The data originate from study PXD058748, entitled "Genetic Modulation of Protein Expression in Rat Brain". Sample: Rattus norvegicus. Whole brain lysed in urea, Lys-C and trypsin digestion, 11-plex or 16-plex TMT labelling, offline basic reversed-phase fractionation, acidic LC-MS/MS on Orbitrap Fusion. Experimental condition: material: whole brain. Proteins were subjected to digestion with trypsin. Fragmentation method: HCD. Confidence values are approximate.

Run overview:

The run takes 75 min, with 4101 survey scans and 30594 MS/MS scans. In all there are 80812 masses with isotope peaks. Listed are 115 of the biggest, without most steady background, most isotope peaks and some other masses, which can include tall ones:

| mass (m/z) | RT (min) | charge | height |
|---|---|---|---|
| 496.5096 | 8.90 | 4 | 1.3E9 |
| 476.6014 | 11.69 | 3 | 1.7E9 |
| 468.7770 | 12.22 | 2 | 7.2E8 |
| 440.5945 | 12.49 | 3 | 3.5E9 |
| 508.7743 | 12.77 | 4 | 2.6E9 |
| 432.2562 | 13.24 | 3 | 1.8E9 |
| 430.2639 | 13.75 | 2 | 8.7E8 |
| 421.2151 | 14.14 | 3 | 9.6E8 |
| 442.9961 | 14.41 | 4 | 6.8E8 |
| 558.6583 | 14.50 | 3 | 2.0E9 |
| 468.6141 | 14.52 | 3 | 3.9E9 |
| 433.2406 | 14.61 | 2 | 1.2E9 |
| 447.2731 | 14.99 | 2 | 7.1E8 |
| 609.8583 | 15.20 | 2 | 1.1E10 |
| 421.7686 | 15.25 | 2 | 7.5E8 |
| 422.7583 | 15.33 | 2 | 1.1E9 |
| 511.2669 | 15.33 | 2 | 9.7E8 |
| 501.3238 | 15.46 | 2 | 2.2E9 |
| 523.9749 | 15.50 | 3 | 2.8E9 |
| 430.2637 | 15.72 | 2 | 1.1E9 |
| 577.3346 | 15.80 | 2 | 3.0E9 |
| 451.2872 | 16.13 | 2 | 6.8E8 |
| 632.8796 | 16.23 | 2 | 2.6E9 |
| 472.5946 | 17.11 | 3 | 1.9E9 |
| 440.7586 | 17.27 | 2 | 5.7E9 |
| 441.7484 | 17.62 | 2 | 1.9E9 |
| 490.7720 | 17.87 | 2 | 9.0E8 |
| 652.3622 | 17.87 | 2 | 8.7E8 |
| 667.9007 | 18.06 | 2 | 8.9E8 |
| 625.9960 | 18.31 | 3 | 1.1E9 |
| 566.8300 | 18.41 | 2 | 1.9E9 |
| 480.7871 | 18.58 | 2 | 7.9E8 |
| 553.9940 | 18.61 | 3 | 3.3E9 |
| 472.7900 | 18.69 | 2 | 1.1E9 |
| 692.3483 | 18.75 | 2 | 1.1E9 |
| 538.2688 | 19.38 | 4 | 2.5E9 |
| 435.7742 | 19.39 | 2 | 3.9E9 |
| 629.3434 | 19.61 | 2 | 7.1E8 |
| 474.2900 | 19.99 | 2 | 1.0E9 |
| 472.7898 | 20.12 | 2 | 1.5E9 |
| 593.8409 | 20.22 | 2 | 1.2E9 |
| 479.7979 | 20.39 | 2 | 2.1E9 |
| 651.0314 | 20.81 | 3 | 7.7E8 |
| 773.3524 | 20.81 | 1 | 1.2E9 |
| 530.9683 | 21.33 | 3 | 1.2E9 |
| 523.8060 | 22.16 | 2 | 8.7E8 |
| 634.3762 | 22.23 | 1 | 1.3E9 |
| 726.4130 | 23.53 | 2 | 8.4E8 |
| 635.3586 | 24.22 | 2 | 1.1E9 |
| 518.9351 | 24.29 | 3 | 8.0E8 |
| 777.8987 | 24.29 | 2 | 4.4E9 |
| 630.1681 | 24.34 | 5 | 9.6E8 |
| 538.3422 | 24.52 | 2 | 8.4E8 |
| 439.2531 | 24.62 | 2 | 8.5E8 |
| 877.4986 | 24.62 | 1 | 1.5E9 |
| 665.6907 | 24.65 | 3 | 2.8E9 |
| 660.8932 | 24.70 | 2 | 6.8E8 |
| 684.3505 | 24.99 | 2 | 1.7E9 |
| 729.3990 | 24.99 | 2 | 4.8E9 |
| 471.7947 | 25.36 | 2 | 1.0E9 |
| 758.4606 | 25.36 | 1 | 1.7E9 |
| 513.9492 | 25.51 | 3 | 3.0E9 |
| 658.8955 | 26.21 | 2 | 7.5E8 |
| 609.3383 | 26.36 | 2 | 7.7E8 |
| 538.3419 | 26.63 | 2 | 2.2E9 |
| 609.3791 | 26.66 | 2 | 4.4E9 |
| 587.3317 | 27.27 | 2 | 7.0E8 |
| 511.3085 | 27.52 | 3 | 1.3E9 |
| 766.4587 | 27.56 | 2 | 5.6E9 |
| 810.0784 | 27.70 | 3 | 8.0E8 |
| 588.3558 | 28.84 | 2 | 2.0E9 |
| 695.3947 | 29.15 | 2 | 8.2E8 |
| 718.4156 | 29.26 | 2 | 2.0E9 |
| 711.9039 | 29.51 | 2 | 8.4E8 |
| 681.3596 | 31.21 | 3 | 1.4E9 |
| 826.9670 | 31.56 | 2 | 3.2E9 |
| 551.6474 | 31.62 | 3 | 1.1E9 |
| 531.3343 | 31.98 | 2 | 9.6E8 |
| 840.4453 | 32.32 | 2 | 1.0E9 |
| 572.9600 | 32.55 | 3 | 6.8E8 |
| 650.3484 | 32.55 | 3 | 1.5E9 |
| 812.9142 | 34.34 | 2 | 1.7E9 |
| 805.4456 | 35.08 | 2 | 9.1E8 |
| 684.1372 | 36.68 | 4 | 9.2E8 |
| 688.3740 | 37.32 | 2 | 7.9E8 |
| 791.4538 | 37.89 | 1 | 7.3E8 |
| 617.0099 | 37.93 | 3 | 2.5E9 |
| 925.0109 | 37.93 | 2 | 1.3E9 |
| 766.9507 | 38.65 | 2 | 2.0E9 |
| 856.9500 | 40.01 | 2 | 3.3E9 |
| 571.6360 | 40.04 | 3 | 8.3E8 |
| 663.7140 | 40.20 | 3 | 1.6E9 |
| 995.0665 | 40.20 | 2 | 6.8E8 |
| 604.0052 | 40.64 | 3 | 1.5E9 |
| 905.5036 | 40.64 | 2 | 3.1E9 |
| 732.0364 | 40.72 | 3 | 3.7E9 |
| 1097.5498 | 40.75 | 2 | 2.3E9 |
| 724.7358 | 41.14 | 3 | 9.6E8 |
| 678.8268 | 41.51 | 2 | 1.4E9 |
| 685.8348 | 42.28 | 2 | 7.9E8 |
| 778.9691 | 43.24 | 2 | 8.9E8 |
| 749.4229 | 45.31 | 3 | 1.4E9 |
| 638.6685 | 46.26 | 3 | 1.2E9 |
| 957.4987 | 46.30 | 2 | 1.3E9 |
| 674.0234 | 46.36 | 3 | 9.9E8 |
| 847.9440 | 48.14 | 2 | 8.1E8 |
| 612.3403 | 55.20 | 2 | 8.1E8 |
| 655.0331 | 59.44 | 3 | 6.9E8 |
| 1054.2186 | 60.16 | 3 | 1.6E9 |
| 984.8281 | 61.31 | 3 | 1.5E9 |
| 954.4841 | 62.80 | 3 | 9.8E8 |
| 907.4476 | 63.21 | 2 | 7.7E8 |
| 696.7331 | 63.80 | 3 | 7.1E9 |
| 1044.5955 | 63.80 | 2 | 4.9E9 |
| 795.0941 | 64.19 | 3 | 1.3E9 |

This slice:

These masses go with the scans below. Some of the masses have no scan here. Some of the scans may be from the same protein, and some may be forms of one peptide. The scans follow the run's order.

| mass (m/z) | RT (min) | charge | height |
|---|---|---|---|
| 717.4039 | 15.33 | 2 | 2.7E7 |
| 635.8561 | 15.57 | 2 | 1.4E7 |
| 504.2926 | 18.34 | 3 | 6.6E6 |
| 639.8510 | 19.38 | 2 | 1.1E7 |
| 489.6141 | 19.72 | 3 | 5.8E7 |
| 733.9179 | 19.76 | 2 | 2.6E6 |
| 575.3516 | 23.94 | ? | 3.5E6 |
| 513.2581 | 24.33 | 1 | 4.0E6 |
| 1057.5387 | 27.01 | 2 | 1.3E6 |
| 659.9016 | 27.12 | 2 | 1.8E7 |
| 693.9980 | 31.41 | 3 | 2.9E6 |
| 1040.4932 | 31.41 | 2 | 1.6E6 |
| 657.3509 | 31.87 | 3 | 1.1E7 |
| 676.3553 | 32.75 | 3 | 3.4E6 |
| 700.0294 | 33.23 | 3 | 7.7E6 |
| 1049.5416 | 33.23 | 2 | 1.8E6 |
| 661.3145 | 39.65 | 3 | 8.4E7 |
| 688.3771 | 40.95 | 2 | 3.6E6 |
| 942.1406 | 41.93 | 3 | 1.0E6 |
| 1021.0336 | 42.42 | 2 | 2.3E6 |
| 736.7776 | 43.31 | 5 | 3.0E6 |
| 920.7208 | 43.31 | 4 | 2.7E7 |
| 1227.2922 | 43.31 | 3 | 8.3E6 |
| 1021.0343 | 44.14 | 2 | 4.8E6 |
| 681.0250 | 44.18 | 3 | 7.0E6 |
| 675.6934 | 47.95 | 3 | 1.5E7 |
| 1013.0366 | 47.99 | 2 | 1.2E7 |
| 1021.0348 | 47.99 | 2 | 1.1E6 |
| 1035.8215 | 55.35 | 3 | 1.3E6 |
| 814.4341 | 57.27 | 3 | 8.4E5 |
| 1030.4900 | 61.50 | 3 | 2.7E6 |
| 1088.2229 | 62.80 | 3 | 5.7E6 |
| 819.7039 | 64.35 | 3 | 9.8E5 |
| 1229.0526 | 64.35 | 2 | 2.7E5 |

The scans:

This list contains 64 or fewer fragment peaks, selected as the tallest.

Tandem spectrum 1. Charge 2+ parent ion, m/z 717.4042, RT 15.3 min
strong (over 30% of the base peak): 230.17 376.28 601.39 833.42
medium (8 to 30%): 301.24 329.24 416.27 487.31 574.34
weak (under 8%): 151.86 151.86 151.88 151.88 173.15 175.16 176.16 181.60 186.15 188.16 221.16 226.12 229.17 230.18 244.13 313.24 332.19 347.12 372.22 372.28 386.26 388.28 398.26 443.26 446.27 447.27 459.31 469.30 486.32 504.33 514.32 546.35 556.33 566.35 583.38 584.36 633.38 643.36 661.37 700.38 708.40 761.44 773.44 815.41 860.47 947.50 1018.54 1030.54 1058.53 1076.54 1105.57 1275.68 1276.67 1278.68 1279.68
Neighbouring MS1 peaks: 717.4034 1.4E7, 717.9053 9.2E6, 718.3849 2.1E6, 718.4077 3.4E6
Rank 1: [TMT6plex]-VSASSGDPQK[TMT6plex], probability 99%
Labelled peaks: 376.28 y1 | 504.33 y2 | 601.39 y3 | 773.44 y5 | 860.47 y6 | 947.50 y7 | 1018.54 y8 | 1105.57 y9 | 329.24 b1 | 416.27 b2 | 487.31 b3 | 574.34 b4 | 661.37 b5 | 833.42 b7 | 1058.53 b9 | 486.32 y2-H2O | 583.38 y3-H2O | 584.36 y3-NH3 | 398.26 b2-H2O | 469.30 b3-H2O | 556.33 b4-H2O | 643.36 b5-H2O | 700.38 b6-H2O | 815.41 b7-H2O | 301.24 a1 | 388.28 a2 | 459.31 a3 | 546.35 a4 | 633.38 a5 | 1030.54 a9 | 708.40 precursor-H2O^2 | 226.12 internal-PQ | 347.12 internal-SSGD | 230.17 whole tag

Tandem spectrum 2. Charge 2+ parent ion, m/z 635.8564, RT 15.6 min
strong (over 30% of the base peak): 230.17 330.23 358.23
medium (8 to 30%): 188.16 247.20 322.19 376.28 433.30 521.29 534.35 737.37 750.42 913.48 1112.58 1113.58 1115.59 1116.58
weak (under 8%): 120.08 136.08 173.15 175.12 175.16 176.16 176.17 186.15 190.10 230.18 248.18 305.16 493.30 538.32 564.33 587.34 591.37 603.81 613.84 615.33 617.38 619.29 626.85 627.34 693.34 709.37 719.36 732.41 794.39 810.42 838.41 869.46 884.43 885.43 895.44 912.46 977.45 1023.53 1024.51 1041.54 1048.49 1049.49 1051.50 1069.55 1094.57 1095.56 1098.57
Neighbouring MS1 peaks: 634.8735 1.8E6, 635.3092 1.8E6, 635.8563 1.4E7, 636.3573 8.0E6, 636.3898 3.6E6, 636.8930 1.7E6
Rank 1: [TMT6plex]-QYDTTGK[TMT6plex], probability 95%
Labelled peaks: 376.28 y1 | 433.30 y2 | 534.35 y3 | 750.42 y5 | 913.48 y6 | 358.23 b1 | 521.29 b2 | 737.37 b4 | 838.41 b5 | 895.44 b6 | 617.38 y4-H2O | 732.41 y5-H2O | 619.29 b3-NH3 | 719.36 b4-H2O | 330.23 a1 | 493.30 a2 | 709.37 a4 | 810.42 a5 | 626.85 precursor-H2O^2 | 627.34 precursor-NH3^2 | 136.08 Y immonium | 230.17 whole tag

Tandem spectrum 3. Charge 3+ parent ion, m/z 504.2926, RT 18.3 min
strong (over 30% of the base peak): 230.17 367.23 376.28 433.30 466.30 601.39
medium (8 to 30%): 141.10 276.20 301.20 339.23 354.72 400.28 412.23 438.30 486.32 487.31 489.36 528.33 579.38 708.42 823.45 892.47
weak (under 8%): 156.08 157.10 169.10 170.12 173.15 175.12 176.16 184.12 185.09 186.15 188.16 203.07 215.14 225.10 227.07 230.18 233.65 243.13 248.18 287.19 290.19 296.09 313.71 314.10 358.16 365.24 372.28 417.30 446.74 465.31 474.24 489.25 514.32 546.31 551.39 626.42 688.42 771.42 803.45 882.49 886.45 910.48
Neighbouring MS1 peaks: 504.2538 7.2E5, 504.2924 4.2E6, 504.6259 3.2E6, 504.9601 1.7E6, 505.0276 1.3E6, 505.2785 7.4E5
Rank 1: [TMT6plex]-HVLEDSPAGK[TMT6plex], probability 99%
Labelled peaks: 376.28 y1 | 433.30 y2 | 601.39 y4 | 301.20 y4^2 | 688.42 y5 | 803.45 y6 | 367.23 b1 | 184.12 b1^2 | 466.30 b2 | 233.65 b2^2 | 579.38 b3 | 290.19 b3^2 | 708.42 b4 | 354.72 b4^2 | 823.45 b5 | 412.23 b5^2 | 910.48 b6 | 486.32 y3-H2O | 487.31 y3-NH3 | 892.47 b6-H2O | 446.74 b6-H2O^2 | 339.23 a1 | 438.30 a2 | 551.39 a3 | 882.49 a6 | 141.10 internal-PA-CO | 157.10 internal-SP-CO | 169.10 internal-PA | 185.09 internal-SP | 203.07 internal-DS | 215.14 internal-LE-CO | 243.13 internal-LE | 358.16 internal-LED | 230.17 whole tag

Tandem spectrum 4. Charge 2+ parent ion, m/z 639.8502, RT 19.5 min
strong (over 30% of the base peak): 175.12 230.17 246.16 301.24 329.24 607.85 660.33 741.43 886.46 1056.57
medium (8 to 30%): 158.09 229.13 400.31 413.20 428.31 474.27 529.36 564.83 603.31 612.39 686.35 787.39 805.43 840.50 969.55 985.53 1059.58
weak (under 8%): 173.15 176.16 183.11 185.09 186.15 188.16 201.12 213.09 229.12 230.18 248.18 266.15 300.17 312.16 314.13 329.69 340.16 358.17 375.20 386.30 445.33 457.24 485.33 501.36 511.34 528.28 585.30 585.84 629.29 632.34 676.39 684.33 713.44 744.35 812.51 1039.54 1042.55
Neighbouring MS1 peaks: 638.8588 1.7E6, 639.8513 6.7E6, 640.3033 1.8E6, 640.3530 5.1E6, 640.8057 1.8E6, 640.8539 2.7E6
Rank 1: [TMT6plex]-VVTM[Oxidation]EVEAR, probability 99%
Labelled peaks: 175.12 y1 | 246.16 y2 | 375.20 y3 | 474.27 y4 | 603.31 y5 | 329.24 b1 | 428.31 b2 | 529.36 b3 | 676.39 b4 | 805.43 b5 | 158.09 y1-NH3 | 229.13 y2-NH3 | 358.17 y3-NH3 | 457.24 y4-NH3 | 585.30 y5-H2O | 686.35 y6-CH4SO | 787.39 y7-CH4SO | 886.46 y8-CH4SO | 511.34 b3-H2O | 612.39 b4-CH4SO | 741.43 b5-CH4SO | 840.50 b6-CH4SO | 969.55 b7-CH4SO | 301.24 a1 | 400.31 a2 | 501.36 a3 | 607.85 precursor-CH4SO^2 | 183.11 internal-VT-H2O | 201.12 internal-VT | 229.12 internal-EV | 230.17 whole tag

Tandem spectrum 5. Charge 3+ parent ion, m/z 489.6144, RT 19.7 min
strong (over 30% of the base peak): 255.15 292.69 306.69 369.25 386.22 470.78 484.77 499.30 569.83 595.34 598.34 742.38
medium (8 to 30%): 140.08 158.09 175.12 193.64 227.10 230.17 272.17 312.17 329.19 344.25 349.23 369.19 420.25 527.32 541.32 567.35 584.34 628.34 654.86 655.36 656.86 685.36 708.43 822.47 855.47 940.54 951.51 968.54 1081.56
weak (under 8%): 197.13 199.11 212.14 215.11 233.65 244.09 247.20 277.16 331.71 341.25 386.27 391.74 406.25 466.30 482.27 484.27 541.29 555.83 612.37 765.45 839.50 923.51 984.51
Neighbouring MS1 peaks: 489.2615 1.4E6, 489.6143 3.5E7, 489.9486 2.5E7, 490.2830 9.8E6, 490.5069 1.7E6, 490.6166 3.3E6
Rank 1: [TMT6plex]-RPEIGGELGGPR, probability 99%
Labelled peaks: 175.12 y1 | 272.17 y2 | 329.19 y3 | 386.22 y4 | 499.30 y5 | 628.34 y6 | 685.36 y7 | 742.38 y8 | 855.47 y9 | 984.51 y10 | 1081.56 y11 | 541.29 y11^2 | 386.27 b1 | 193.64 b1^2 | 612.37 b3 | 306.69 b3^2 | 391.74 b5^2 | 839.50 b6 | 420.25 b6^2 | 968.54 b7 | 484.77 b7^2 | 541.32 b8^2 | 569.83 b9^2 | 598.34 b10^2 | 158.09 y1-NH3 | 255.15 y2-NH3 | 312.17 y3-NH3 | 369.19 y4-NH3 | 482.27 y5-NH3 | 466.30 b2-NH3 | 233.65 b2-NH3^2 | 595.34 b3-NH3 | 708.43 b4-NH3 | 765.45 b5-NH3 | 822.47 b6-NH3 | 951.51 b7-NH3 | 940.54 a7 | 199.11 internal-PE-CO | 227.10 internal-PE | 244.09 internal-GGE | 230.17 whole tag

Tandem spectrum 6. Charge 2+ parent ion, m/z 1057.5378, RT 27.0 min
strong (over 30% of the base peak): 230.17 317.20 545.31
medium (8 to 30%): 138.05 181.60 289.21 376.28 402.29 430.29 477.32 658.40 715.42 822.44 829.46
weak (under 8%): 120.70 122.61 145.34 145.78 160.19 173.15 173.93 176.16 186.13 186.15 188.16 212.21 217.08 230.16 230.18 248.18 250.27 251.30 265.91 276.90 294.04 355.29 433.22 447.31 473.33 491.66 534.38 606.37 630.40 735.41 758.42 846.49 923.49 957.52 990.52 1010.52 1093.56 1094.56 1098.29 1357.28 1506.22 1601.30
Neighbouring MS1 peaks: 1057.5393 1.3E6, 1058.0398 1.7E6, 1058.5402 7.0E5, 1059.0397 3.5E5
Rank 1: [TMT6plex]-SLDIGNQM[Oxidation]STSEETK[TMT6plex], probability 99%
Labelled peaks: 376.28 y1 | 477.32 y2 | 606.37 y3 | 735.41 y4 | 822.44 y5 | 923.49 y6 | 1010.52 y7 | 317.20 b1 | 430.29 b2 | 545.31 b3 | 658.40 b4 | 715.42 b5 | 829.46 b6 | 957.52 b7 | 1093.56 y8-CH4SO | 289.21 a1 | 402.29 a2 | 630.40 a4 | 217.08 internal-SE | 230.17 whole tag | 1094.56 y8-CH4SO M+1

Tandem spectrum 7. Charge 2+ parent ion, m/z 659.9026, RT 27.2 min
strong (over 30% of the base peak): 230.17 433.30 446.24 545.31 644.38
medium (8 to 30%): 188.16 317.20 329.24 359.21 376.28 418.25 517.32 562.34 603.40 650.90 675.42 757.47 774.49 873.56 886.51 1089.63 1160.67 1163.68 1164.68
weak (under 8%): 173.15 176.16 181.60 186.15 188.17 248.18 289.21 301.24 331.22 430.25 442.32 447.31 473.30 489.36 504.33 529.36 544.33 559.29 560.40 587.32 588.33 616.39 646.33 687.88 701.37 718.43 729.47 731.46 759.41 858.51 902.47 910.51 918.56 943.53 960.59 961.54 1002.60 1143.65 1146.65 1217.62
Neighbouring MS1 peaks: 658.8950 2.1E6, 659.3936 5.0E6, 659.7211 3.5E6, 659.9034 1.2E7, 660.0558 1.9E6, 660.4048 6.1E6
Rank 1: [TMT6plex]-SEVVLEGK[TMT6plex], probability 99%
Labelled peaks: 376.28 y1 | 433.30 y2 | 562.34 y3 | 675.42 y4 | 774.49 y5 | 873.56 y6 | 1002.60 y7 | 317.20 b1 | 446.24 b2 | 545.31 b3 | 644.38 b4 | 757.47 b5 | 886.51 b6 | 943.53 b7 | 544.33 y3-H2O | 289.21 a1 | 418.25 a2 | 517.32 a3 | 616.39 a4 | 729.47 a5 | 858.51 a6 | 650.90 precursor-H2O^2 | 230.17 whole tag

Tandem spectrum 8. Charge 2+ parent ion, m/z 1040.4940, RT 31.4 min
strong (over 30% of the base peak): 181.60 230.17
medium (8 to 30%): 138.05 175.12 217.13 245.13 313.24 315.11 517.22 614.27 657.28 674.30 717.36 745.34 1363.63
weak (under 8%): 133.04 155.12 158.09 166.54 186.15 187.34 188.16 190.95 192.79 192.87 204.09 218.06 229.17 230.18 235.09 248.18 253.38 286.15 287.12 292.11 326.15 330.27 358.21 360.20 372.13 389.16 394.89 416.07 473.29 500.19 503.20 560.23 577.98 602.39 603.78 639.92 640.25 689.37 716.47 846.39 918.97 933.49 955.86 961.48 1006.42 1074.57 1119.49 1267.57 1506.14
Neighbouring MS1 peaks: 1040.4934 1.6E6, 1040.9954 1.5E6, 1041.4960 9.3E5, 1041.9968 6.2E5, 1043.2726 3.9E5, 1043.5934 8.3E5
Rank 1: [Acetyl]-SDDK[TMT6plex]PFLC[Carbamidomethyl]TAPGC[Carbamidomethyl]GQR, probability 99%
Labelled peaks: 175.12 y1 | 360.20 y3 | 674.30 y6 | 745.34 y7 | 846.39 y8 | 1006.42 y9 | 1363.63 y12 | 717.36 b4 | 961.48 b6 | 1074.57 b7 | 158.09 y1-NH3 | 286.15 y2-NH3 | 503.20 y4-NH3 | 560.23 y5-NH3 | 657.28 y6-NH3 | 689.37 a4 | 933.49 a6 | 315.11 internal-PGC[Carbamidomethyl] | 358.21 internal-PFL | 372.13 internal-PGC[Carbamidomethyl]G | 500.19 internal-PGC[Carbamidomethyl]GQ | 602.39 internal-K[TMT6plex]PF | 133.04 C(cam) immonium | 230.17 whole tag

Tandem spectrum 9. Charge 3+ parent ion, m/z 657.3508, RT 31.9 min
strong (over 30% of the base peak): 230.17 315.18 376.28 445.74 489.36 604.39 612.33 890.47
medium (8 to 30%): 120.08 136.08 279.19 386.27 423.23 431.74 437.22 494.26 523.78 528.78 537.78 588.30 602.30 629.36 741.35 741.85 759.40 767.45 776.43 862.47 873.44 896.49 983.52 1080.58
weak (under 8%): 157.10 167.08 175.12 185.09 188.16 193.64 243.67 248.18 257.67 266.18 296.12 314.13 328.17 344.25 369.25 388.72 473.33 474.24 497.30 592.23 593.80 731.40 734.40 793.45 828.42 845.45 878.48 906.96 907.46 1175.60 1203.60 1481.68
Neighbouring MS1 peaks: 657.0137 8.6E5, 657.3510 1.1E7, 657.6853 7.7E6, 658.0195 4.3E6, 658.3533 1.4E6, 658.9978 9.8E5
Rank 1: [TMT6plex]-RQDFNPSEYDLK[TMT6plex], probability 99%
Labelled peaks: 376.28 y1 | 489.36 y2 | 604.39 y3 | 767.45 y4 | 896.49 y5 | 983.52 y6 | 1080.58 y7 | 386.27 b1 | 193.64 b1^2 | 257.67 b2^2 | 629.36 b3 | 315.18 b3^2 | 776.43 b4 | 388.72 b4^2 | 890.47 b5 | 445.74 b5^2 | 494.26 b6^2 | 537.78 b7^2 | 1203.60 b8 | 602.30 b8^2 | 1481.68 b10 | 741.35 b10^2 | 878.48 y5-H2O | 497.30 b2-NH3 | 612.33 b3-NH3 | 759.40 b4-NH3 | 873.44 b5-NH3 | 437.22 b5-NH3^2 | 528.78 b7-H2O^2 | 862.47 a5 | 1175.60 a8 | 157.10 internal-PS-CO | 167.08 internal-PS-H2O | 185.09 internal-PS | 296.12 internal-PSE-H2O | 314.13 internal-PSE | 592.23 internal-PSEYD | 120.08 F immonium | 136.08 Y immonium | 230.17 whole tag | 741.85 b10^2 M+1

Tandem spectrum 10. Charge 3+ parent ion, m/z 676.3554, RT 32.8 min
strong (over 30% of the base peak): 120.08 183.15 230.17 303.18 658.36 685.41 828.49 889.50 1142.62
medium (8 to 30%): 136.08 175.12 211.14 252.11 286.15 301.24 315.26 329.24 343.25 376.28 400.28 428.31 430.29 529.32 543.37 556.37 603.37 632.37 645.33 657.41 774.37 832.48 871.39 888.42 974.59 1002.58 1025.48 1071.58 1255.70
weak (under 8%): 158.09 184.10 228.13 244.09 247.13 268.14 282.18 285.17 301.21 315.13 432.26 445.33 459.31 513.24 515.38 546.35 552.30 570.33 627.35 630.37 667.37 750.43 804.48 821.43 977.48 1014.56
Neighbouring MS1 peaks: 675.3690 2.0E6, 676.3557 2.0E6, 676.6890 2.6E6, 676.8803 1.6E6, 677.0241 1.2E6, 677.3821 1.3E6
Rank 1: [TMT6plex]-VVQEFGLHNENLDQR, probability 99%
Labelled peaks: 175.12 y1 | 303.18 y2 | 645.33 y5 | 774.37 y6 | 888.42 y7 | 1025.48 y8 | 513.24 y8^2 | 329.24 b1 | 428.31 b2 | 556.37 b3 | 685.41 b4 | 832.48 b5 | 889.50 b6 | 1002.58 b7 | 570.33 b8^2 | 627.35 b9^2 | 158.09 y1-NH3 | 285.17 y2-H2O | 286.15 y2-NH3 | 871.39 y7-NH3 | 301.24 a1 | 657.41 a4 | 804.48 a5 | 974.59 a7 | 228.13 internal-VQ | 244.09 internal-NE | 252.11 internal-HN | 120.08 F immonium | 230.17 whole tag

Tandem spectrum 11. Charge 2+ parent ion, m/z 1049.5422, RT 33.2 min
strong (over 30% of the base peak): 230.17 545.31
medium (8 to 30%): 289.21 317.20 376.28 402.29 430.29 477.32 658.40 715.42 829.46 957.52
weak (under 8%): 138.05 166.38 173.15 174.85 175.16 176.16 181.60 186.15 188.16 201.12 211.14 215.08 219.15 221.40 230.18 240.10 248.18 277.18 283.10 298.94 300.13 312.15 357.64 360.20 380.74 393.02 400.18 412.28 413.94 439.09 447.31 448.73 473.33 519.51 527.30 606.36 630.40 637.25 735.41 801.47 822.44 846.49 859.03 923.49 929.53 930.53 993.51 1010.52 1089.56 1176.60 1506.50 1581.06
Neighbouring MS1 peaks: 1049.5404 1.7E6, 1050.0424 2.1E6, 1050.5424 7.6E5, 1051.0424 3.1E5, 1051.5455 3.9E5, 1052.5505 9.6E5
Relative to scan 6, the neutral mass is about 15.99 Da lighter. Recurring here: that scan's b7, y1, y2, y3, y4, y5, y6 and y7.
Rank 1: [TMT6plex]-SLDIGNQMSTSEETK[TMT6plex], probability 99%
Labelled peaks: 376.28 y1 | 477.32 y2 | 606.36 y3 | 735.41 y4 | 822.44 y5 | 923.49 y6 | 1010.52 y7 | 317.20 b1 | 430.29 b2 | 545.31 b3 | 658.40 b4 | 715.42 b5 | 829.46 b6 | 957.52 b7 | 412.28 b2-H2O | 527.30 b3-H2O | 289.21 a1 | 402.29 a2 | 630.40 a4 | 801.47 a6 | 929.53 a7 | 300.13 internal-GNQ | 400.18 internal-DIGN | 230.17 whole tag

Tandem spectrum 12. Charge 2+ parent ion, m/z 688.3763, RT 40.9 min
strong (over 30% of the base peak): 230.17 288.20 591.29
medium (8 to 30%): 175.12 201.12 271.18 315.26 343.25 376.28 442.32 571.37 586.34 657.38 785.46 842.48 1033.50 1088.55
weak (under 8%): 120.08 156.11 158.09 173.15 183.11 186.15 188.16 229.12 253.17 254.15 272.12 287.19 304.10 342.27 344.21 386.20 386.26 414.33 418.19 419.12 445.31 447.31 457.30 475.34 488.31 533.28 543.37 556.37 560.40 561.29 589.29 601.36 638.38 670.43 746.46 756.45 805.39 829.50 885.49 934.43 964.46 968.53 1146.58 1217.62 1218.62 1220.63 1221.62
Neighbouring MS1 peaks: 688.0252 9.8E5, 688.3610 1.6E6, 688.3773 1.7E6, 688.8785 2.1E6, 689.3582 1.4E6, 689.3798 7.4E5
Rank 1: [TMT6plex]-IVEVDGMDLR, probability 99%
Labelled peaks: 175.12 y1 | 288.20 y2 | 591.29 y5 | 805.39 y7 | 934.43 y8 | 1033.50 y9 | 343.25 b1 | 442.32 b2 | 571.37 b3 | 670.43 b4 | 785.46 b5 | 842.48 b6 | 1088.55 b8 | 158.09 y1-NH3 | 271.18 y2-NH3 | 386.20 y3-NH3 | 315.26 a1 | 414.33 a2 | 543.37 a3 | 201.12 internal-VE-CO | 229.12 internal-VE | 272.12 internal-VDG | 304.10 internal-DGM | 419.12 internal-DGMD | 230.17 whole tag

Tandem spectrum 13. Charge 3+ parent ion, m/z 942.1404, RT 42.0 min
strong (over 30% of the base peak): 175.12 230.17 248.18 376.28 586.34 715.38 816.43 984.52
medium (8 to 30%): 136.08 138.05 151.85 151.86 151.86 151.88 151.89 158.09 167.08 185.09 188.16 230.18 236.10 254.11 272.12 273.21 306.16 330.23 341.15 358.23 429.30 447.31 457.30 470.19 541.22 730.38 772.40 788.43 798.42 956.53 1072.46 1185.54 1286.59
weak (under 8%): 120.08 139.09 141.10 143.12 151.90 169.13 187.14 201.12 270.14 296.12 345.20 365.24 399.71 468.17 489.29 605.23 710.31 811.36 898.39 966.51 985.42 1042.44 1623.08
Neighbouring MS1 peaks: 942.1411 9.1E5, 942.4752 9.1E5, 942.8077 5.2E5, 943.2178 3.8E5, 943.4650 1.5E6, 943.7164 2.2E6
Rank 1: [TMT6plex]-GAVEETPAPSSLGITLSSSTSTSEMR, probability 99%
Labelled peaks: 175.12 y1 | 306.16 y2 | 710.31 y6 | 811.36 y7 | 898.39 y8 | 985.42 y9 | 1072.46 y10 | 1185.54 y11 | 1286.59 y12 | 358.23 b2 | 457.30 b3 | 586.34 b4 | 715.38 b5 | 816.43 b6 | 984.52 b8 | 158.09 y1-NH3 | 798.42 b6-H2O | 966.51 b8-H2O | 330.23 a2 | 429.30 a3 | 788.43 a6 | 956.53 a8 | 167.08 internal-PS-H2O | 185.09 internal-PS | 201.12 internal-SL | 254.11 internal-PSS-H2O | 270.14 internal-TPA | 272.12 internal-PSS | 230.17 whole tag

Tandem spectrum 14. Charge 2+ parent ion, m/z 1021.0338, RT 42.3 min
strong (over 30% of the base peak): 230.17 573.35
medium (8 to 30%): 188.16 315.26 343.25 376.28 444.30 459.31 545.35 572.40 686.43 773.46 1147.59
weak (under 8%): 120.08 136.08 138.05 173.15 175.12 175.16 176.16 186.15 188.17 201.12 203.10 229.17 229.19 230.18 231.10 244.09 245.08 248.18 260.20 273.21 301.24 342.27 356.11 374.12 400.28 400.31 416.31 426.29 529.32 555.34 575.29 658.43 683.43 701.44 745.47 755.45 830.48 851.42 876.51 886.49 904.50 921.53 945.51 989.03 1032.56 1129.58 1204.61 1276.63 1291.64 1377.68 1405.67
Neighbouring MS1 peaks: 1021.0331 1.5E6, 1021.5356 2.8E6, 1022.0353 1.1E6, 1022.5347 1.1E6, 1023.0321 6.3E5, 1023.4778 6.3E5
Rank 1: [TMT6plex]-LTELSMQDEELM[Oxidation]K[TMT6plex], probability 99%
Labelled peaks: 376.28 y1 | 343.25 b1 | 444.30 b2 | 573.35 b3 | 686.43 b4 | 773.46 b5 | 904.50 b6 | 1032.56 b7 | 1147.59 b8 | 1276.63 b9 | 1405.67 b10 | 459.31 y2-CH4SO | 572.40 y3-CH4SO | 701.44 y4-CH4SO | 830.48 y5-CH4SO | 945.51 y6-CH4SO | 1204.61 y8-CH4SO | 1291.64 y9-CH4SO | 426.29 b2-H2O | 555.34 b3-H2O | 755.45 b5-H2O | 886.49 b6-H2O | 1129.58 b8-H2O | 315.26 a1 | 416.31 a2 | 545.35 a3 | 658.43 a4 | 745.47 a5 | 876.51 a6 | 1377.68 a10 | 989.03 precursor-CH4SO^2 | 201.12 internal-LS | 203.10 internal-TE-CO | 231.10 internal-TE | 244.09 internal-QD | 245.08 internal-DE | 356.11 internal-DEE-H2O | 374.12 internal-DEE | 230.17 whole tag

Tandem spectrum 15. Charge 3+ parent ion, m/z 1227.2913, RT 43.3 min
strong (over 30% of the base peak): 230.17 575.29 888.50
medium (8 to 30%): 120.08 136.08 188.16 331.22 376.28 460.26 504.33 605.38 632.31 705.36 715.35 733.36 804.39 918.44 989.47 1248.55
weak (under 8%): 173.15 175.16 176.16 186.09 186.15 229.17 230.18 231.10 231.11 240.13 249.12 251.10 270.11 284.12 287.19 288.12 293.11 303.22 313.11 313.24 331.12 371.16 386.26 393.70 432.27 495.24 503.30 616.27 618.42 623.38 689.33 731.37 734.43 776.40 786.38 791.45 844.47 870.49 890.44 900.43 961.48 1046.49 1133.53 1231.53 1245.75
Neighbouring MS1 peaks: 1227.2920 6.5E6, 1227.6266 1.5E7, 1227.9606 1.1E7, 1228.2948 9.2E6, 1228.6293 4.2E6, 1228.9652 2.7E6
Rank 1: [TMT6plex]-TEDGTANAGSDYEFTEGTVIFK[TMT6plex]PGETQK[TMT6plex], probability 99%
Labelled peaks: 376.28 y1 | 504.33 y2 | 605.38 y3 | 734.43 y4 | 791.45 y5 | 888.50 y6 | 1245.75 y7 | 623.38 y7^2 | 331.22 b1 | 460.26 b2 | 575.29 b3 | 632.31 b4 | 733.36 b5 | 804.39 b6 | 918.44 b7 | 989.47 b8 | 1046.49 b9 | 1133.53 b10 | 1248.55 b11 | 870.49 y6-H2O | 715.35 b5-H2O | 786.38 b6-H2O | 900.43 b7-H2O | 1231.53 b11-NH3 | 303.22 a1 | 432.27 a2 | 705.36 a5 | 776.40 a6 | 890.44 a7 | 961.48 a8 | 186.09 internal-AN | 231.10 internal-TE | 231.11 internal-FT-H2O | 249.12 internal-FT | 270.11 internal-TEG-H2O | 284.12 internal-PGE | 288.12 internal-TEG | 293.11 internal-YE | 331.12 internal-AGSD | 618.42 internal-IFK[TMT6plex] | 120.08 F immonium | 136.08 Y immonium | 230.17 whole tag

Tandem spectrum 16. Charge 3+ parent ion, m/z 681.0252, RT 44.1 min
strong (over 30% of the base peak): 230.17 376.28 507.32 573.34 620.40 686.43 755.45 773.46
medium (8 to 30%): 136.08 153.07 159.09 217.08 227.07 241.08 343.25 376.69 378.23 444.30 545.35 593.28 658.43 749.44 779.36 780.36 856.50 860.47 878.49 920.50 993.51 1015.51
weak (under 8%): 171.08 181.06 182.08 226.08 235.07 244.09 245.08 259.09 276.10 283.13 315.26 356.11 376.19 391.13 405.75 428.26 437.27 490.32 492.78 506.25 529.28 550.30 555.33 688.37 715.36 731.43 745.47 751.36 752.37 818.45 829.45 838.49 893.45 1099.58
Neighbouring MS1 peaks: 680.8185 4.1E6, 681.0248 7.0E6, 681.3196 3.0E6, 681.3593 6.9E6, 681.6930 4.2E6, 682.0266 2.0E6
Same neutral mass as scan 14, at another charge, but 2 min later. A modification may sit on another residue here, which would move the fragments between the two sites. Recurring here: that scan's b1, b2, b3, b4, b5 and y1.
Rank 1: [TMT6plex]-LTELSM[Oxidation]QDEELMK[TMT6plex], probability 99%
Labelled peaks: 376.28 y1 | 507.32 y2 | 620.40 y3 | 749.44 y4 | 878.49 y5 | 993.51 y6 | 343.25 b1 | 444.30 b2 | 573.34 b3 | 686.43 b4 | 773.46 b5 | 920.50 b6 | 731.43 y4-H2O | 860.47 y5-H2O | 555.33 b3-H2O | 755.45 b5-H2O | 856.50 b6-CH4SO | 1099.58 b8-CH4SO | 315.26 a1 | 545.35 a3 | 658.43 a4 | 745.47 a5 | 217.08 internal-DE-CO | 227.07 internal-DE-H2O | 235.07 internal-SM[Oxidation] | 241.08 internal-EE-H2O | 244.09 internal-QD | 245.08 internal-DE | 259.09 internal-EE | 276.10 internal-M[Oxidation]Q | 391.13 internal-M[Oxidation]QD | 230.17 whole tag

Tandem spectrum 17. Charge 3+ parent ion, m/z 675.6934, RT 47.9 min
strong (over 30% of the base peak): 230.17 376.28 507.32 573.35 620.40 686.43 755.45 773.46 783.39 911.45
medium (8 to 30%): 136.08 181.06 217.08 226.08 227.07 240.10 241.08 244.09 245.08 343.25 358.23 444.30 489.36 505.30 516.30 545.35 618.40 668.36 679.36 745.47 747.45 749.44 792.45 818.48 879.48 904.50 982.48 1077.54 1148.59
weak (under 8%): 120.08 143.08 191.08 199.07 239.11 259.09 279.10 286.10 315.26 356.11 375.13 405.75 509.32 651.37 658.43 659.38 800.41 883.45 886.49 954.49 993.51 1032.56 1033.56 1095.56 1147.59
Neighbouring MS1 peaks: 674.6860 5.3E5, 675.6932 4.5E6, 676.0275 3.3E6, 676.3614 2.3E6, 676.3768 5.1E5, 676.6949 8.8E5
Compared with scan 14, this peptide measures about 15.99 Da lighter. The peaks in common include that scan's b2, b3, b4, b5, b6, b7, b8 and y1.
Rank 1: [TMT6plex]-LTELSMQDEELMK[TMT6plex], probability 99%
Labelled peaks: 376.28 y1 | 507.32 y2 | 620.40 y3 | 749.44 y4 | 993.51 y6 | 343.25 b1 | 444.30 b2 | 573.35 b3 | 686.43 b4 | 773.46 b5 | 904.50 b6 | 1032.56 b7 | 1147.59 b8 | 755.45 b5-H2O | 886.49 b6-H2O | 315.26 a1 | 545.35 a3 | 658.43 a4 | 745.47 a5 | 217.08 internal-DE-CO | 227.07 internal-DE-H2O | 241.08 internal-EE-H2O | 244.09 internal-QD | 245.08 internal-DE | 259.09 internal-EE | 375.13 internal-MQD | 230.17 whole tag | 1033.56 b7 M+1

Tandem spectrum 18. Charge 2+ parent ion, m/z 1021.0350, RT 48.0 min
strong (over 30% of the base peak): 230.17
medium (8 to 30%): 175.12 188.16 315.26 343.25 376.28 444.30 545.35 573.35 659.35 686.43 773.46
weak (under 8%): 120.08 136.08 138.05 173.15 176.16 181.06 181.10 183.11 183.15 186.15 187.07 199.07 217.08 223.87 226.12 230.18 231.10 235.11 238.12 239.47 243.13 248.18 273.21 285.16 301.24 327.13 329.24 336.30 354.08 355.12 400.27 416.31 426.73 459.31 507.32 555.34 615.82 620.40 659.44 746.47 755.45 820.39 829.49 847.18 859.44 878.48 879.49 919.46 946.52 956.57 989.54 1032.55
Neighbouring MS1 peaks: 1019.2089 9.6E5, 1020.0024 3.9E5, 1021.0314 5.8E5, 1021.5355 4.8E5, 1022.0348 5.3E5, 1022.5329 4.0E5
The same neutral mass as scan 16, in a different charge state, but 4 min later. The peaks in common include scan 16's b2, b3, b4, b5, y1, y2, y3 and y5.
Rank 1: [TMT6plex]-LTELSM[Oxidation]QDEELMK[TMT6plex], probability 99%
Labelled peaks: 376.28 y1 | 507.32 y2 | 620.40 y3 | 878.48 y5 | 343.25 b1 | 444.30 b2 | 573.35 b3 | 686.43 b4 | 773.46 b5 | 555.34 b3-H2O | 755.45 b5-H2O | 315.26 a1 | 416.31 a2 | 545.35 a3 | 230.17 whole tag

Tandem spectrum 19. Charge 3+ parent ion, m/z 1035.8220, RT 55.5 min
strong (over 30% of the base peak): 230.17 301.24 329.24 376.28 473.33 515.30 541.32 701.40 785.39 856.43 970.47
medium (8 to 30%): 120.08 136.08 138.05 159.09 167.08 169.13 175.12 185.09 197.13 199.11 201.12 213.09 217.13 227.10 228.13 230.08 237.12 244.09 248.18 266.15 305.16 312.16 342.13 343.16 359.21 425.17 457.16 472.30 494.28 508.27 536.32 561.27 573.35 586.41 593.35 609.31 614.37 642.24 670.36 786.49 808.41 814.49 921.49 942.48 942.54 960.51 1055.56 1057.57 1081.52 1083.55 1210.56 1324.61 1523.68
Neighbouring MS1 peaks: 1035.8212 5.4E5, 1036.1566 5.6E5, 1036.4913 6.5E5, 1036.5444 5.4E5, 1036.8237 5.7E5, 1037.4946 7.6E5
Rank 1: [TMT6plex]-VPDEDANLIPPEM[Oxidation]DNEC[Carbamidomethyl]IAQTWFR, probability 99%
Labelled peaks: 175.12 y1 | 508.27 y3 | 609.31 y4 | 305.16 y4^2 | 808.41 y6 | 921.49 y7 | 1081.52 y8 | 1210.56 y9 | 1324.61 y10 | 329.24 b1 | 541.32 b3 | 670.36 b4 | 785.39 b5 | 856.43 b6 | 970.47 b7 | 1083.55 b8 | 301.24 a1 | 942.48 a7 | 1055.56 a8 | 185.09 internal-PD-CO | 199.11 internal-PE-CO | 213.09 internal-PD | 227.10 internal-PE | 228.13 internal-NL | 230.08 internal-DN | 244.09 internal-NE | 342.13 internal-PDE | 457.16 internal-PDED | 642.24 internal-PDEDAN | 120.08 F immonium | 159.09 W immonium | 230.17 whole tag

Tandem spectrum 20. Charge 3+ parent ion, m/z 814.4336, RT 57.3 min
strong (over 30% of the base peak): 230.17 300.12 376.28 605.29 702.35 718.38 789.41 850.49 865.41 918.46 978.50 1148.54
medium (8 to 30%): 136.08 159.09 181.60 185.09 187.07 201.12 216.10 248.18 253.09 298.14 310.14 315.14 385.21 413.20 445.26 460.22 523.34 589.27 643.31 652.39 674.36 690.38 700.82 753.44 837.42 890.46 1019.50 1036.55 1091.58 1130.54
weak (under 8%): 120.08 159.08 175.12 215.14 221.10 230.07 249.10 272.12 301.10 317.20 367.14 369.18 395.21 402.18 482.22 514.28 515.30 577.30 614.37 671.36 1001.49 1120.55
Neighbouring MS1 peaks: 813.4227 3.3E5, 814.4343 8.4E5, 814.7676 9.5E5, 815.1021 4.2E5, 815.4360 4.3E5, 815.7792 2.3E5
Rank 1: [TMT6plex]-DDELYILTNVGEPTEFK[TMT6plex], probability 99%
Labelled peaks: 376.28 y1 | 523.34 y2 | 652.39 y3 | 753.44 y4 | 850.49 y5 | 1036.55 y7 | 460.22 b2 | 589.27 b3 | 702.35 b4 | 865.41 b5 | 978.50 b6 | 1091.58 b7 | 317.20 a1 | 674.36 a4 | 837.42 a5 | 120.08 F immonium | 136.08 Y immonium | 230.17 whole tag

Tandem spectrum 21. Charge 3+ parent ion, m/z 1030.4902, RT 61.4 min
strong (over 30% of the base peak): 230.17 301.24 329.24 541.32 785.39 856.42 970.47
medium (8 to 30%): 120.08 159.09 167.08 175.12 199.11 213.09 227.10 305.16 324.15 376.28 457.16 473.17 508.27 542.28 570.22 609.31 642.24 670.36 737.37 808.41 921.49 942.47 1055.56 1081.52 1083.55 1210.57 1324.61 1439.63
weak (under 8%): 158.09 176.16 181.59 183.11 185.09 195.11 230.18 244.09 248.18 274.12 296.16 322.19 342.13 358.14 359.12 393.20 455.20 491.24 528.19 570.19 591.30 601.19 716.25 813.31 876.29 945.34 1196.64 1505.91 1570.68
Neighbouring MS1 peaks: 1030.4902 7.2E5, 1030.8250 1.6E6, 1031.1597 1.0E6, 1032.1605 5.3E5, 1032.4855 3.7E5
Against scan 19, this peptide measures about 16.00 Da lighter. The peaks in common include scan 19's y3, y4, y4^2, y6, y7, y8, y9 and y10.
Rank 1: [TMT6plex]-VPDEDANLIPPEMDNEC[Carbamidomethyl]IAQTWFR, probability 99%
Labelled peaks: 175.12 y1 | 322.19 y2 | 508.27 y3 | 609.31 y4 | 305.16 y4^2 | 737.37 y5 | 808.41 y6 | 921.49 y7 | 1081.52 y8 | 1210.57 y9 | 1324.61 y10 | 1439.63 y11 | 1570.68 y12 | 329.24 b1 | 541.32 b3 | 670.36 b4 | 785.39 b5 | 856.42 b6 | 970.47 b7 | 1083.55 b8 | 1196.64 b9 | 158.09 y1-NH3 | 491.24 y3-NH3 | 591.30 y4-H2O | 301.24 a1 | 942.47 a7 | 1055.56 a8 | 185.09 internal-PD-CO | 195.11 internal-PP | 199.11 internal-PE-CO | 213.09 internal-PD | 227.10 internal-PE | 244.09 internal-NE | 274.12 internal-C[Carbamidomethyl]I | 324.15 internal-PPE | 342.13 internal-PDE | 358.14 internal-PEM | 359.12 internal-DNE | 455.20 internal-PPEM | 457.16 internal-PDED | 473.17 internal-PEMD | 528.19 internal-PDEDA | 570.22 internal-PPEMD | 642.24 internal-PDEDAN | 716.25 internal-PEMDNE | 120.08 F immonium | 159.09 W immonium | 230.17 whole tag

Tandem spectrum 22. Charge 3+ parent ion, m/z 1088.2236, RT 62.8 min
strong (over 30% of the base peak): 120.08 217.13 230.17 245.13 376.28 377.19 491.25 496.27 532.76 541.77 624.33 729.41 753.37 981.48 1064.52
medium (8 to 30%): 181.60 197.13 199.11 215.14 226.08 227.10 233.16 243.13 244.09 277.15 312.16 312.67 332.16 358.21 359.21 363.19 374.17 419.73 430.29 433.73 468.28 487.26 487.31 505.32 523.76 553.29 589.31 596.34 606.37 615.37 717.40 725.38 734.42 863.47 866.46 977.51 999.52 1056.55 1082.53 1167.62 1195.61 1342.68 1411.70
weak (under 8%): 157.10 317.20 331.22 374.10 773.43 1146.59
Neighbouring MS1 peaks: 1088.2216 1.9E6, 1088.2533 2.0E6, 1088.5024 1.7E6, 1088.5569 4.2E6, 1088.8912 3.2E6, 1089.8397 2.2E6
Rank 1: [TMT6plex]-EHGAEIDTLFSPFIEELQNEQTEK[TMT6plex], probability 99%
Labelled peaks: 376.28 y1 | 505.32 y2 | 606.37 y3 | 734.42 y4 | 863.47 y5 | 977.51 y6 | 359.21 b1 | 496.27 b2 | 553.29 b3 | 277.15 b3^2 | 624.33 b4 | 312.67 b4^2 | 753.37 b5 | 377.19 b5^2 | 866.46 b6 | 433.73 b6^2 | 981.48 b7 | 491.25 b7^2 | 1082.53 b8 | 541.77 b8^2 | 1195.61 b9 | 1342.68 b10 | 487.31 y2-H2O | 717.40 y4-NH3 | 1064.52 b8-H2O | 532.76 b8-H2O^2 | 589.31 b9-H2O^2 | 1411.70 b11-H2O | 331.22 a1 | 468.28 a2 | 596.34 a4 | 725.38 a5 | 1167.62 a9 | 197.13 internal-TL-H2O | 215.14 internal-TL | 217.13 internal-PF-CO | 226.08 internal-NE-H2O | 243.13 internal-EI | 244.09 internal-NE | 245.13 internal-PF | 332.16 internal-FSP | 358.21 internal-PFI | 487.26 internal-PFIE | 120.08 F immonium | 230.17 whole tag

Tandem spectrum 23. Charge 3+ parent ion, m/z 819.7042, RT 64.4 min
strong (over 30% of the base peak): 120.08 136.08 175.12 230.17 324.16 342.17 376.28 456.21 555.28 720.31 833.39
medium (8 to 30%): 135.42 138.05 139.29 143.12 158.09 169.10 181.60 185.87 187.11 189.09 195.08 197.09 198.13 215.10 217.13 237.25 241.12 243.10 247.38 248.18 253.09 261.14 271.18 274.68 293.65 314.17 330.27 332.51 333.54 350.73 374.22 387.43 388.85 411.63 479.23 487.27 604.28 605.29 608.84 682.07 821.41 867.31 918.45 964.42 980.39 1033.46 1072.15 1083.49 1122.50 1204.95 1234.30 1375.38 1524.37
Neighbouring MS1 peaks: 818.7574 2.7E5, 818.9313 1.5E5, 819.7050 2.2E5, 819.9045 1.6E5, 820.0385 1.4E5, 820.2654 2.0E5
Rank 1: [TMT6plex]-MDEDIMSALEILC[Carbamidomethyl]ENEC[Carbamidomethyl]R, probability 90%
Labelled peaks: 175.12 y1 | 867.31 y6 | 980.39 y7 | 720.31 b4 | 833.39 b5 | 964.42 b6 | 1122.50 b8 | 158.09 y1-NH3 | 230.17 whole tag

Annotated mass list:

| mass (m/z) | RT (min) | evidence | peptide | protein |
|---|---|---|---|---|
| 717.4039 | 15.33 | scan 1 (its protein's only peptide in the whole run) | [TMT6plex]-VSASSGDPQK[TMT6plex] | Adora1 (rests on one peptide) |
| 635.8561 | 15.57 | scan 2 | [TMT6plex]-QYDTTGK[TMT6plex] | Aspscr1 |
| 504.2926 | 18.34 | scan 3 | [TMT6plex]-HVLEDSPAGK[TMT6plex] | Mpdz |
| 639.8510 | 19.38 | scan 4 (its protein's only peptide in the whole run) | [TMT6plex]-VVTM[Oxidation]EVEAR | Cpne1 (rests on one peptide) |
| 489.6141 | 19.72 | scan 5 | [TMT6plex]-RPEIGGELGGPR | Slc8a1 |
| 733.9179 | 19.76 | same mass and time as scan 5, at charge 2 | [TMT6plex]-RPEIGGELGGPR | Slc8a1 |
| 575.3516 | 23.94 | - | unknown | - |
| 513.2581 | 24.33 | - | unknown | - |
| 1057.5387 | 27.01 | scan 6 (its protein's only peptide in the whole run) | [TMT6plex]-SLDIGNQM[Oxidation]STSEETK[TMT6plex] | Scyl2 (rests on one peptide) |
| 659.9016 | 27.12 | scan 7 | [TMT6plex]-SEVVLEGK[TMT6plex] | Ralgapb |
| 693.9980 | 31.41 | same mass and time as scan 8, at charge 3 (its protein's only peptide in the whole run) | [Acetyl]-SDDK[TMT6plex]PFLC[Carbamidomethyl]TAPGC[Carbamidomethyl]GQR | Atf2 (rests on one peptide) |
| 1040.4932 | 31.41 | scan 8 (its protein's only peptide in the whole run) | [Acetyl]-SDDK[TMT6plex]PFLC[Carbamidomethyl]TAPGC[Carbamidomethyl]GQR | Atf2 (rests on one peptide) |
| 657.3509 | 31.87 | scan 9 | [TMT6plex]-RQDFNPSEYDLK[TMT6plex] | Aspscr1 |
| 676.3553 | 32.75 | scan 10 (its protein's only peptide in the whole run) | [TMT6plex]-VVQEFGLHNENLDQR | Tut7 (rests on one peptide) |
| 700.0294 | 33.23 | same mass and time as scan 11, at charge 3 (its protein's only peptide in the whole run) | [TMT6plex]-SLDIGNQMSTSEETK[TMT6plex] | Scyl2 (rests on one peptide) |
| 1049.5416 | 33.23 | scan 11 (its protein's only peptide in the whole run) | [TMT6plex]-SLDIGNQMSTSEETK[TMT6plex] | Scyl2 (rests on one peptide) |
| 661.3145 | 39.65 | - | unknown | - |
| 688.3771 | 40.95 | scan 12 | [TMT6plex]-IVEVDGMDLR | Mpdz |
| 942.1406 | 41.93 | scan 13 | [TMT6plex]-GAVEETPAPSSLGITLSSSTSTSEMR | Mpdz |
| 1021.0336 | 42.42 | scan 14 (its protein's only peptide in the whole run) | [TMT6plex]-LTELSMQDEELM[Oxidation]K[TMT6plex] | Timm10 (rests on one peptide) |
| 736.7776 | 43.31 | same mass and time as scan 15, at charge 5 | [TMT6plex]-TEDGTANAGSDYEFTEGTVIFK[TMT6plex]PGETQK[TMT6plex] | Slc8a1 |
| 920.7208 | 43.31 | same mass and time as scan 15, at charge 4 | [TMT6plex]-TEDGTANAGSDYEFTEGTVIFK[TMT6plex]PGETQK[TMT6plex] | Slc8a1 |
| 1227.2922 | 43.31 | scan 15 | [TMT6plex]-TEDGTANAGSDYEFTEGTVIFK[TMT6plex]PGETQK[TMT6plex] | Slc8a1 |
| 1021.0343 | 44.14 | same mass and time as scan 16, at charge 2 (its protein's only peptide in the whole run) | [TMT6plex]-LTELSM[Oxidation]QDEELMK[TMT6plex] | Timm10 (rests on one peptide) |
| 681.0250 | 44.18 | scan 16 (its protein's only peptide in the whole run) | [TMT6plex]-LTELSM[Oxidation]QDEELMK[TMT6plex] | Timm10 (rests on one peptide) |
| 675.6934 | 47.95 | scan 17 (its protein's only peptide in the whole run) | [TMT6plex]-LTELSMQDEELMK[TMT6plex] | Timm10 (rests on one peptide) |
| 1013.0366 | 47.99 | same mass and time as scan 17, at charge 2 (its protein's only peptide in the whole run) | [TMT6plex]-LTELSMQDEELMK[TMT6plex] | Timm10 (rests on one peptide) |
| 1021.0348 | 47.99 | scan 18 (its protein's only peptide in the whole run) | [TMT6plex]-LTELSM[Oxidation]QDEELMK[TMT6plex] | Timm10 (rests on one peptide) |
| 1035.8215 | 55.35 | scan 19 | [TMT6plex]-VPDEDANLIPPEM[Oxidation]DNEC[Carbamidomethyl]IAQTWFR | Ralgapb |
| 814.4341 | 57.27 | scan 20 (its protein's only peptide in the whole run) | [TMT6plex]-DDELYILTNVGEPTEFK[TMT6plex] | Prepl (rests on one peptide) |
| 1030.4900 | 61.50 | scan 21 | [TMT6plex]-VPDEDANLIPPEMDNEC[Carbamidomethyl]IAQTWFR | Ralgapb |
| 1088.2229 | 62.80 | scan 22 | [TMT6plex]-EHGAEIDTLFSPFIEELQNEQTEK[TMT6plex] | Samd9l |
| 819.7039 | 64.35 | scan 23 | [TMT6plex]-MDEDIMSALEILC[Carbamidomethyl]ENEC[Carbamidomethyl]R | Samd9l |
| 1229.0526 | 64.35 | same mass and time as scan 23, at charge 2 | [TMT6plex]-MDEDIMSALEILC[Carbamidomethyl]ENEC[Carbamidomethyl]R | Samd9l |

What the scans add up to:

- Scans 2 and 9: 2 peptides of Tether containing UBX domain for GLUT4 (Aspscr1, A6HLH6). These scans cover residues 42-53 and 174-180 of its 575 residues.
- Scans 3, 12 and 13: 3 peptides of Multiple PDZ domain protein (Mpdz, O55164). These scans cover residues 337-362, 1176-1185 and 1195-1204 of its 2054 residues.
- Scans 5 and 15: 2 peptides of Sodium/calcium exchanger 1 (Slc8a1, Q01728). These scans cover residues 443-470 and 928-939 of its 971 residues.
- Scans 7, 19 and 21: 2 peptides of Ral GTPase-activating protein subunit beta (Ralgapb, P86410). These scans cover residues 262-285 and 623-630 of its 1484 residues.
- Scans 22 and 23: 2 peptides of Sterile alpha motif domain containing 9 like (Samd9l, A0A8I6AKY8). These scans cover residues 638-655 and 1036-1059 of its 1574 residues.